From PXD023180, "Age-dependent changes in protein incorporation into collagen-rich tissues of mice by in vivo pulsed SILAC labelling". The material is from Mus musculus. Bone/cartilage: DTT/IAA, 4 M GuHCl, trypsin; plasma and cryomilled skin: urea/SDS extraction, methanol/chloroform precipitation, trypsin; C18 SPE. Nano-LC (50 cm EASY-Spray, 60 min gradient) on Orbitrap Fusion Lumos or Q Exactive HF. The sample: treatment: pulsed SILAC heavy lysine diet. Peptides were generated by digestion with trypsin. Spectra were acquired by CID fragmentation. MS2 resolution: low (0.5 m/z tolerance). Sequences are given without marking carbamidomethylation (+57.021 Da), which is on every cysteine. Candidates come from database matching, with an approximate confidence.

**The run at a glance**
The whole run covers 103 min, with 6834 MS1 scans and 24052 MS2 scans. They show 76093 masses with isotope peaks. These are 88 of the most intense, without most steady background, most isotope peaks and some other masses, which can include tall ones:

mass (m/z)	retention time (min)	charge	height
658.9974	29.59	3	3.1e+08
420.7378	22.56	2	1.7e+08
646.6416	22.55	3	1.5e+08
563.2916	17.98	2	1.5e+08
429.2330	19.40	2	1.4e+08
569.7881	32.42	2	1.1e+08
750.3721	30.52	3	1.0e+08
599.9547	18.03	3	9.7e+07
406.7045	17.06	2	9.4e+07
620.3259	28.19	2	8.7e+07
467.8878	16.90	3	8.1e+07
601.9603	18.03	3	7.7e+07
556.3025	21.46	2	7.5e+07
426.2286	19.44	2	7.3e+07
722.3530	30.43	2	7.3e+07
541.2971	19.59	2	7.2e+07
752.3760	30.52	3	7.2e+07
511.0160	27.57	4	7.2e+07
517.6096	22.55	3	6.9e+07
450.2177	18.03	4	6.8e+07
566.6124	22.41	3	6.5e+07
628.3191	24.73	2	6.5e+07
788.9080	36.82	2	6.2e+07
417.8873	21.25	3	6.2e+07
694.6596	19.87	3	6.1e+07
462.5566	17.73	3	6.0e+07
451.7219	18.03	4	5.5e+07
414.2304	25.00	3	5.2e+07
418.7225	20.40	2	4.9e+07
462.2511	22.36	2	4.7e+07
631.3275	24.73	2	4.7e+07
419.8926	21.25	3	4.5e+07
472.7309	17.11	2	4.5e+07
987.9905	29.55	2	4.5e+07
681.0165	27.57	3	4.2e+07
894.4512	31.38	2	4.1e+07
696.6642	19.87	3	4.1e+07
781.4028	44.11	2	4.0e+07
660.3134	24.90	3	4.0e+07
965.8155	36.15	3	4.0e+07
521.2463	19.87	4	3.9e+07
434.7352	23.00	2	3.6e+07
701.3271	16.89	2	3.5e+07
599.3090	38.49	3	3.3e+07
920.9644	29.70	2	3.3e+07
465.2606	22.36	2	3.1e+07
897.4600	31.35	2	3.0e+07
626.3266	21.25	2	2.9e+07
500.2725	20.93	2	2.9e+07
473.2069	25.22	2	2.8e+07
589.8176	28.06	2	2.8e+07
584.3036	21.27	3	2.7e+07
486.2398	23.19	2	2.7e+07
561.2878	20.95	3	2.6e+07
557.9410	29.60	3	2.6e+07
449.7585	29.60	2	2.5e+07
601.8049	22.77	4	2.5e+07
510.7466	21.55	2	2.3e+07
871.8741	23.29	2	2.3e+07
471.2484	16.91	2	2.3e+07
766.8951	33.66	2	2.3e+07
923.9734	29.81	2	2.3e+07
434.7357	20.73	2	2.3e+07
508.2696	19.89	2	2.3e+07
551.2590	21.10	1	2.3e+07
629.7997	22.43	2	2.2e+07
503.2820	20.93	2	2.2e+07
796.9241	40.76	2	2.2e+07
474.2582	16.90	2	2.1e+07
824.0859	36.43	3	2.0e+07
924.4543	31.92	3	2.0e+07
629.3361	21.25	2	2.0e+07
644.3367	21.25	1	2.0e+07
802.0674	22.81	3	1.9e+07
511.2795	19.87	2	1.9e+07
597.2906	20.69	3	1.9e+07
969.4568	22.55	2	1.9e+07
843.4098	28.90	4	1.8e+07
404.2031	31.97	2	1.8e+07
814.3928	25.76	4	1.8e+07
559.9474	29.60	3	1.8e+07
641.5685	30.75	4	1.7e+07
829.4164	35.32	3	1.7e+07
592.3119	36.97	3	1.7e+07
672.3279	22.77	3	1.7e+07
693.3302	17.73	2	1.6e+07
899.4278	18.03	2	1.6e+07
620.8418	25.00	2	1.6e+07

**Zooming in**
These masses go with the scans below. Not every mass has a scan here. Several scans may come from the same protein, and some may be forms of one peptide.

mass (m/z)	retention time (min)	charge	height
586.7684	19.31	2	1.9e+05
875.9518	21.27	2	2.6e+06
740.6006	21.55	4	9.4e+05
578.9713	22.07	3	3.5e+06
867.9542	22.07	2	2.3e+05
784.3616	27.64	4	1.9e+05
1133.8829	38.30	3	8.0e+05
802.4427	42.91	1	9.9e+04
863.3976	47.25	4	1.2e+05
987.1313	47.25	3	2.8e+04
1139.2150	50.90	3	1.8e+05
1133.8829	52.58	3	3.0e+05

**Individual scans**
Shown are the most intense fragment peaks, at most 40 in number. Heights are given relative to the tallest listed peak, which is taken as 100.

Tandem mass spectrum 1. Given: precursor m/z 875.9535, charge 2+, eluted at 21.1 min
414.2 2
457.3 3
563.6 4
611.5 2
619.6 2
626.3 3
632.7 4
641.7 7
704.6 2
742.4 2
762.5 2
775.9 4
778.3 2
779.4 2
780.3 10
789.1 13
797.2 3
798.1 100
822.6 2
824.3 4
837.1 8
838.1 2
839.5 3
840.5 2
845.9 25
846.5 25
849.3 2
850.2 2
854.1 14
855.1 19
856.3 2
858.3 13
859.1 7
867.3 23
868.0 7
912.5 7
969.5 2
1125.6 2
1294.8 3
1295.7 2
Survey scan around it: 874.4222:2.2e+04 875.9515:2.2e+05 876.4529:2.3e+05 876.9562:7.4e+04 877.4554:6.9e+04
First choice: GLP(+15.99)GERGRP(+15.99)GPP(+15.99)GTAGAR (confidence 35%)
Protein: Collagen alpha-1(I) chain (Col1a1, P11087), if the peptide is right
Fragment ions:
414.2 2 n/a
457.3 3 y5-H2O
563.6 4 y12^2
611.5 2 n/a
619.6 2 n/a
626.3 3 b6
632.7 4 n/a
641.7 7 y13^2
704.6 2 n/a
742.4 2 y8
762.5 2 n/a
775.9 4 n/a
778.3 2 n/a
779.4 2 n/a
780.3 10 n/a
789.1 13 b17^2
797.2 3 n/a
798.1 100 n/a
822.6 2 n/a
824.3 4 n/a
837.1 8 n/a
838.1 2 n/a
839.5 3 b8
840.5 2 n/a
845.9 25 n/a
846.5 25 n/a
849.3 2 n/a
850.2 2 n/a
854.1 14 n/a
855.1 19 n/a
856.3 2 n/a
858.3 13 n/a
859.1 7 n/a
867.3 23 prec-H2O^2
868.0 7 n/a
912.5 7 y10
969.5 2 n/a
1125.6 2 y12
1294.8 3 n/a
1295.7 2 n/a

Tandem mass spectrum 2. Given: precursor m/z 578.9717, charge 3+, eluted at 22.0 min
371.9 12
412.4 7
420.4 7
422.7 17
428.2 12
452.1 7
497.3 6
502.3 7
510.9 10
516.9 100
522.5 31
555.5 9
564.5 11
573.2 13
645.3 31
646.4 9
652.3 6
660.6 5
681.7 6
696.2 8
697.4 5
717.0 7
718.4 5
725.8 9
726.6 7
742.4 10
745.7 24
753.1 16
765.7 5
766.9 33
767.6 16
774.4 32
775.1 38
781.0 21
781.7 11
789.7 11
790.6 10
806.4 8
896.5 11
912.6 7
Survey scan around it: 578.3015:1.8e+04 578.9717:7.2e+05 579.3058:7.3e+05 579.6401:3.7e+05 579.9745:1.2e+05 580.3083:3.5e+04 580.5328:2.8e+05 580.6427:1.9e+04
First choice: no peptide assigned

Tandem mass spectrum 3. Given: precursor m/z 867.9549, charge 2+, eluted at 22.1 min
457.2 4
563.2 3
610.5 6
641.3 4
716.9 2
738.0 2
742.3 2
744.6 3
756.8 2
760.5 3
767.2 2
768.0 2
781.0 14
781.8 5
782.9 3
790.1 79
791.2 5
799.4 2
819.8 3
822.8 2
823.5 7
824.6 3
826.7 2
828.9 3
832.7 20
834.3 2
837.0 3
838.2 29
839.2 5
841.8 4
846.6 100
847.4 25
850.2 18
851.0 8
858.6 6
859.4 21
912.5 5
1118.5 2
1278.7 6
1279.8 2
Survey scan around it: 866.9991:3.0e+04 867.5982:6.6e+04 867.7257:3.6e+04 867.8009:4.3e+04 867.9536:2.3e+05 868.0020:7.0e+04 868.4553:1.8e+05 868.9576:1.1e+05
First choice: GLPGERGRP(+15.99)GPP(+15.99)GTAGAR (confidence 70%)
Protein: Collagen alpha-1(I) chain (Col1a1, P11087), if the peptide is right
Fragment ions:
457.2 4 n/a
563.2 3 n/a
610.5 6 b6
641.3 4 y13^2
716.9 2 n/a
738.0 2 n/a
742.3 2 y8
744.6 3 n/a
756.8 2 n/a
760.5 3 n/a
767.2 2 n/a
768.0 2 n/a
781.0 14 b17^2
781.8 5 n/a
782.9 3 n/a
790.1 79 n/a
791.2 5 n/a
799.4 2 n/a
819.8 3 n/a
822.8 2 n/a
823.5 7 b8
824.6 3 b8 13C
826.7 2 n/a
828.9 3 n/a
832.7 20 n/a
834.3 2 n/a
837.0 3 n/a
838.2 29 n/a
839.2 5 n/a
841.8 4 n/a
846.6 100 n/a
847.4 25 n/a
850.2 18 n/a
851.0 8 n/a
858.6 6 n/a
859.4 21 n/a
912.5 5 y10
1118.5 2 n/a
1278.7 6 n/a
1279.8 2 n/a

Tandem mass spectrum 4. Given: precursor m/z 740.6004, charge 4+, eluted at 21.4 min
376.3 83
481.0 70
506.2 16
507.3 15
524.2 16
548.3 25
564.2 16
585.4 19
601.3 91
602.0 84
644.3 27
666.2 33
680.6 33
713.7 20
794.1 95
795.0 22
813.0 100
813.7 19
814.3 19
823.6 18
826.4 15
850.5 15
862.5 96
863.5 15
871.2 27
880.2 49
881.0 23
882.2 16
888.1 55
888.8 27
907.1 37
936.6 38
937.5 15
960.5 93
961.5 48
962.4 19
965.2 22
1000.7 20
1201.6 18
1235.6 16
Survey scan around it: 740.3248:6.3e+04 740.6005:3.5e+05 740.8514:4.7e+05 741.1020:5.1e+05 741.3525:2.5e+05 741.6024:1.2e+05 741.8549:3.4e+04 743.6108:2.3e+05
First choice: GPSGPQGPSGPP(+15.99)GPKGNSGEP(+15.99)GAP(+15.99)GNKGDTGAK (confidence 35%)
Protein: Collagen alpha-1(I) chain (Col1a1, P11087), if the peptide is right
Fragment ions:
376.3 83 y4
481.0 70 y10^2
506.2 16 b6-H2O
507.3 15 n/a
524.2 16 b6
548.3 25 y6
564.2 16 b7-NH3
585.4 19 n/a
601.3 91 y13^2
602.0 84 n/a
644.3 27 n/a
666.2 33 n/a
680.6 33 n/a
713.7 20 y23^3
794.1 95 y26^3
795.0 22 n/a
813.0 100 y27^3
813.7 19 n/a
814.3 19 n/a
823.6 18 y18^2
826.4 15 n/a
850.5 15 n/a
862.5 96 b29^3
863.5 15 n/a
871.2 27 b20-H2O^2
880.2 49 b20^2
881.0 23 n/a
882.2 16 n/a
888.1 55 n/a
888.8 27 n/a
907.1 37 y30^3
936.6 38 n/a
937.5 15 n/a
960.5 93 y10
961.5 48 y10 13C
962.4 19 n/a
965.2 22 b22^2
1000.7 20 b23^2
1201.6 18 y13
1235.6 16 b28^2

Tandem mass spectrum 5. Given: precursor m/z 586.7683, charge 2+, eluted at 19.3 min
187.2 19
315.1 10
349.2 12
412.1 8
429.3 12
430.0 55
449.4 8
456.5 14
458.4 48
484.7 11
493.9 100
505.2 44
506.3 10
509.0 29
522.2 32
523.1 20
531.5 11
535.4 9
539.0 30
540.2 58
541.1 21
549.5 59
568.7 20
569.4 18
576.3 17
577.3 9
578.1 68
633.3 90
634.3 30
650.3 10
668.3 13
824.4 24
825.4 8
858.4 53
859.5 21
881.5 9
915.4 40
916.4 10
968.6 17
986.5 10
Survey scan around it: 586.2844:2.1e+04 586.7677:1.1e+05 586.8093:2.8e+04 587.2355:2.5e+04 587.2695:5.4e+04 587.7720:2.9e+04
First choice: GEAGPQGARGSEG (confidence 99%)
Protein: Collagen alpha-1(I) chain (Col1a1, P11087)
Fragment ions:
187.2 19 b2
315.1 10 b4
349.2 12 y4
412.1 8 b5
429.3 12 n/a
430.0 55 y9^2
449.4 8 y10-H2O^2
456.5 14 n/a
458.4 48 y10^2
484.7 11 n/a
493.9 100 y11^2
505.2 44 y5
506.3 10 y5 13C
509.0 29 n/a
522.2 32 b6-H2O
523.1 20 n/a
531.5 11 n/a
535.4 9 n/a
539.0 30 n/a
540.2 58 b6
541.1 21 b6 13C
549.5 59 b12^2 or y12-H2O^2
568.7 20 n/a
569.4 18 n/a
576.3 17 y6
577.3 9 y6 13C
578.1 68 prec-H2O^2
633.3 90 y7
634.3 30 y7 13C
650.3 10 b8-H2O
668.3 13 b8
824.4 24 b9
825.4 8 b9 13C
858.4 53 y9
859.5 21 y9 13C
881.5 9 b10
915.4 40 y10
916.4 10 y10 13C
968.6 17 n/a
986.5 10 y11

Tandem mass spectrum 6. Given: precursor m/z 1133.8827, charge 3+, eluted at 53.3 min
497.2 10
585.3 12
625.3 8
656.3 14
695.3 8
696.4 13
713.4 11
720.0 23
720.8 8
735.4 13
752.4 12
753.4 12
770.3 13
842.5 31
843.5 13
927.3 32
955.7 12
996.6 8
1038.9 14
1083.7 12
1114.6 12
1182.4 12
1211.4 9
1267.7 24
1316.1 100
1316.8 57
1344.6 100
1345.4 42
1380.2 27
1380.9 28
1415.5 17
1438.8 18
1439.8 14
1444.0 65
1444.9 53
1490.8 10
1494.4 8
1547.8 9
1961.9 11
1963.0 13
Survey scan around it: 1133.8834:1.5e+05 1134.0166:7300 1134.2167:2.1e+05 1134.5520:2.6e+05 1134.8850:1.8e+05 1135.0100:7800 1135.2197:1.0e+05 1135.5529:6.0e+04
First choice: no peptide assigned

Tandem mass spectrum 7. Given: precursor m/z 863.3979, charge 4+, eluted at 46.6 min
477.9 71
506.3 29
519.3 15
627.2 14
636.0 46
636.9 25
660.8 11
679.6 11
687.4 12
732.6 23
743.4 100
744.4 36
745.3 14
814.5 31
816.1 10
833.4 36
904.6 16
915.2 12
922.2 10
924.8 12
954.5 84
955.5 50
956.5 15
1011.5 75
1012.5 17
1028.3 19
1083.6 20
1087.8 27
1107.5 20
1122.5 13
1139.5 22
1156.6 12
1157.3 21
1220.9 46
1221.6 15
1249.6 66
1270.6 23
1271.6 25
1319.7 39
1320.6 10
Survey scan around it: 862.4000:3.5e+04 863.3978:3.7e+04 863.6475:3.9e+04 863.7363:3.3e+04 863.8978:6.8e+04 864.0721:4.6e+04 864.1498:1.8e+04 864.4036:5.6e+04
First choice: GNSGEP(+15.99)GAP(+15.99)GNKGDTGAKGEP(+15.99)GATGVQGPP(+15.99)GPAGEEGK (confidence 35%)
Protein: Collagen alpha-1(I) chain (Col1a1, P11087), if the peptide is right
Fragment ions:
477.9 71 y10^2
506.3 29 y11^2
519.3 15 y5
627.2 14 n/a
636.0 46 b14^2
636.9 25 n/a
660.8 11 n/a
679.6 11 n/a
687.4 12 y7
732.6 23 n/a
743.4 100 n/a
744.4 36 y8
745.3 14 y8 13C
814.5 31 b18^2 or b27^3
816.1 10 n/a
833.4 36 b28^3
904.6 16 n/a
915.2 12 n/a
922.2 10 n/a
924.8 12 n/a
954.5 84 y10
955.5 50 y10 13C
956.5 15 n/a
1011.5 75 y11
1012.5 17 y11 13C
1028.3 19 b23^2
1083.6 20 n/a
1087.8 27 n/a
1107.5 20 n/a
1122.5 13 y12-NH3
1139.5 22 y12
1156.6 12 b26^2
1157.3 21 n/a
1220.9 46 b27^2
1221.6 15 y13-NH3
1249.6 66 n/a
1270.6 23 b14
1271.6 25 n/a
1319.7 39 n/a
1320.6 10 n/a

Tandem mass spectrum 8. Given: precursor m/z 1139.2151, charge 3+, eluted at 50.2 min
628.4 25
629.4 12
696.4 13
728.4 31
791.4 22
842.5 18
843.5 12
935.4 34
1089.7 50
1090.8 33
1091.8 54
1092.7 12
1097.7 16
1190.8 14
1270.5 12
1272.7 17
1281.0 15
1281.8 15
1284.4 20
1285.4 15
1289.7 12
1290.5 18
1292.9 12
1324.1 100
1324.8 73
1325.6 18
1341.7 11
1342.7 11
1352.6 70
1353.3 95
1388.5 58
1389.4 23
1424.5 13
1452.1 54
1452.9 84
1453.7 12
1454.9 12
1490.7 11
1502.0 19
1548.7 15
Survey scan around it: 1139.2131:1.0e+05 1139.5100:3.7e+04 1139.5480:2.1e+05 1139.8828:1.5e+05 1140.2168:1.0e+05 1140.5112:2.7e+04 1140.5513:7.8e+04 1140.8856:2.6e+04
First choice: GNDGAVGAAGPP(+15.99)GPTGPTGPP(+15.99)GFP(+15.99)GAVGAKGEAGP(+15.99)QGAR (confidence 20%); GNDGAVGAAGPP(+15.99)GPTGPTGP(+15.99)P(+15.99)GFP(+15.99)GAVGAKGEAGPQGAR (confidence 10%)
The peaks do not settle the modification site.
Protein: Collagen alpha-1(I) chain (Col1a1, P11087), if the peptide is right
Fragment ions (best match):
628.4 25 n/a
629.4 12 n/a
696.4 13 b9-NH3
728.4 31 n/a
791.4 22 n/a
842.5 18 n/a
843.5 12 n/a
935.4 34 y20^2
1089.7 50 n/a
1090.8 33 n/a
1091.8 54 n/a
1092.7 12 n/a
1097.7 16 n/a
1190.8 14 n/a
1270.5 12 n/a
1272.7 17 n/a
1281.0 15 n/a
1281.8 15 n/a
1284.4 20 y14
1285.4 15 y14 13C
1289.7 12 n/a
1290.5 18 n/a
1292.9 12 n/a
1324.1 100 y29^2
1324.8 73 n/a
1325.6 18 n/a
1341.7 11 y15
1342.7 11 y15 13C
1352.6 70 y30^2
1353.3 95 n/a
1388.5 58 n/a
1389.4 23 n/a
1424.5 13 n/a
1452.1 54 y33^2
1452.9 84 n/a
1453.7 12 n/a
1454.9 12 n/a
1490.7 11 b18
1502.0 19 n/a
1548.7 15 n/a

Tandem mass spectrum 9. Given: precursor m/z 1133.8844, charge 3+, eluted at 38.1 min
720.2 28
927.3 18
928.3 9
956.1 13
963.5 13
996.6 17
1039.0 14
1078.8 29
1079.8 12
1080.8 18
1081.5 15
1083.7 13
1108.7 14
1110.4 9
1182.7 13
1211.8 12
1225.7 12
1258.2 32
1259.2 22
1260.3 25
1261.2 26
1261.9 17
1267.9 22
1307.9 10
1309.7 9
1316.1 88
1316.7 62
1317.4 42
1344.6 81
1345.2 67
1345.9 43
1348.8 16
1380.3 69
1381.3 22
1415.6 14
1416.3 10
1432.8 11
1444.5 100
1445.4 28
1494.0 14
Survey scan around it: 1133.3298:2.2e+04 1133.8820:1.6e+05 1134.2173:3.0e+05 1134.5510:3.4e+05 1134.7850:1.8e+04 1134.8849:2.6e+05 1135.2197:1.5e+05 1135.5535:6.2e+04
First choice: no confident match

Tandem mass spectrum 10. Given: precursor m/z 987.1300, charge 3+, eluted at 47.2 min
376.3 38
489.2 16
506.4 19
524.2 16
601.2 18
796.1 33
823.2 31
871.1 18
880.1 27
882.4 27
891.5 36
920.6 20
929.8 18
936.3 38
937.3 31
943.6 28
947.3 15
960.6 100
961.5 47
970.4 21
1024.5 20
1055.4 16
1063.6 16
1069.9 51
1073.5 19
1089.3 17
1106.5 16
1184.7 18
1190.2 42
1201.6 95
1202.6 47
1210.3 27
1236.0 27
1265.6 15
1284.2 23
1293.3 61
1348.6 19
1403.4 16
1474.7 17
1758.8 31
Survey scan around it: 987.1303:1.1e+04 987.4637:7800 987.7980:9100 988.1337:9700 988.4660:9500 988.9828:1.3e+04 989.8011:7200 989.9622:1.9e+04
First choice: GPSGPQGPSGPP(+15.99)GPKGNSGEP(+15.99)GAP(+15.99)GNKGDTGAK (confidence 35%)
Protein: Collagen alpha-1(I) chain (Col1a1, P11087), if the peptide is right
Fragment ions:
376.3 38 y4
489.2 16 n/a
506.4 19 n/a
524.2 16 b6
601.2 18 y13^2
796.1 33 n/a
823.2 31 y18^2
871.1 18 b20-H2O^2
880.1 27 b20^2
882.4 27 n/a
891.5 36 n/a
920.6 20 n/a
929.8 18 n/a
936.3 38 y20^2 or b21^2
937.3 31 n/a
943.6 28 y10-NH3
947.3 15 n/a
960.6 100 y10
961.5 47 y10 13C
970.4 21 n/a
1024.5 20 n/a
1055.4 16 n/a
1063.6 16 n/a
1069.9 51 y23^2
1073.5 19 n/a
1089.3 17 y24-H2O^2 or b13
1106.5 16 n/a
1184.7 18 y13-NH3
1190.2 42 y26^2
1201.6 95 y13
1202.6 47 y13 13C
1210.3 27 n/a
1236.0 27 n/a
1265.6 15 n/a
1284.2 23 n/a
1293.3 61 n/a
1348.6 19 n/a
1403.4 16 y31^2
1474.7 17 y16
1758.8 31 b20

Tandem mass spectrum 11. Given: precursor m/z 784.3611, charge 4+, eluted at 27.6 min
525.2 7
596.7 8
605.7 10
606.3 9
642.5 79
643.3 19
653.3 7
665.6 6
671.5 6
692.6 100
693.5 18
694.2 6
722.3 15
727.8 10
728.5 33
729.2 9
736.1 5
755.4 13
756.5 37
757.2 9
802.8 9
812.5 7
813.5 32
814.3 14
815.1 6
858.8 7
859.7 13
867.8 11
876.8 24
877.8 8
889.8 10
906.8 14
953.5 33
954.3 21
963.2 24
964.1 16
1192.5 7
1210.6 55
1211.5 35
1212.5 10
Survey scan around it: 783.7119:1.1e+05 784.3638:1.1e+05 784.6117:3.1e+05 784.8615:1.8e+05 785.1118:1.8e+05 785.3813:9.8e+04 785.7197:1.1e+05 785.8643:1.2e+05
First choice: GDAGP(+15.99)AGPKGEP(+15.99)GSP(+15.99)GENGAP(+15.99)GQMGPRGLP(+15.99)GER (confidence 20%); GDAGPAGP(+15.99)KGEP(+15.99)GSP(+15.99)GENGAP(+15.99)GQMGPRGLP(+15.99)GER (confidence 10%)
The peaks do not settle the modification site.
Protein: Collagen alpha-1(I) chain (Col1a1, P11087), if the peptide is right
Fragment ions (best match):
525.2 7 n/a
596.7 8 n/a
605.7 10 b14^2
606.3 9 n/a
642.5 79 y19^3
643.3 19 n/a
653.3 7 n/a
665.6 6 n/a
671.5 6 y20^3
692.6 100 y13^2
693.5 18 n/a
694.2 6 n/a
722.3 15 n/a
727.8 10 n/a
728.5 33 n/a
729.2 9 n/a
736.1 5 n/a
755.4 13 b17^2
756.5 37 y15^2
757.2 9 n/a
802.8 9 n/a
812.5 7 b18^2
813.5 32 y16^2
814.3 14 n/a
815.1 6 n/a
858.8 7 n/a
859.7 13 n/a
867.8 11 n/a
876.8 24 b20^2
877.8 8 n/a
889.8 10 n/a
906.8 14 y18^2
953.5 33 b11
954.3 21 b11 13C
963.2 24 y19^2
964.1 16 n/a
1192.5 7 b14-H2O
1210.6 55 b14
1211.5 35 b14 13C
1212.5 10 n/a

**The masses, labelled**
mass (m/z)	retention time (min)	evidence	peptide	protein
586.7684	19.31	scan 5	GEAGPQGARGSEG	Col1a1
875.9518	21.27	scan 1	GLP(+15.99)GERGRP(+15.99)GPP(+15.99)GTAGAR (only a guess)	Col1a1, if the peptide is right
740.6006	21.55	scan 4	GPSGPQGPSGPP(+15.99)GPKGNSGEP(+15.99)GAP(+15.99)GNKGDTGAK (only a guess)	Col1a1, if the peptide is right
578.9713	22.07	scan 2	not assigned	-
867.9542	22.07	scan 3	GLPGERGRP(+15.99)GPP(+15.99)GTAGAR (uncertain)	Col1a1, if the peptide is right
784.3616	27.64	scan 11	GDAGP(+15.99)AGPKGEP(+15.99)GSP(+15.99)GENGAP(+15.99)GQMGPRGLP(+15.99)GER (only a guess)	Col1a1, if the peptide is right
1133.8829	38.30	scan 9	not assigned	-
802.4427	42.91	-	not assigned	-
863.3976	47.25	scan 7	GNSGEP(+15.99)GAP(+15.99)GNKGDTGAKGEP(+15.99)GATGVQGPP(+15.99)GPAGEEGK (only a guess)	Col1a1, if the peptide is right
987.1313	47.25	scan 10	GPSGPQGPSGPP(+15.99)GPKGNSGEP(+15.99)GAP(+15.99)GNKGDTGAK (only a guess)	Col1a1, if the peptide is right
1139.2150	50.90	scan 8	GNDGAVGAAGPP(+15.99)GPTGPTGPP(+15.99)GFP(+15.99)GAVGAKGEAGP(+15.99)QGAR (only a guess)	Col1a1, if the peptide is right
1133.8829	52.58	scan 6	not assigned	-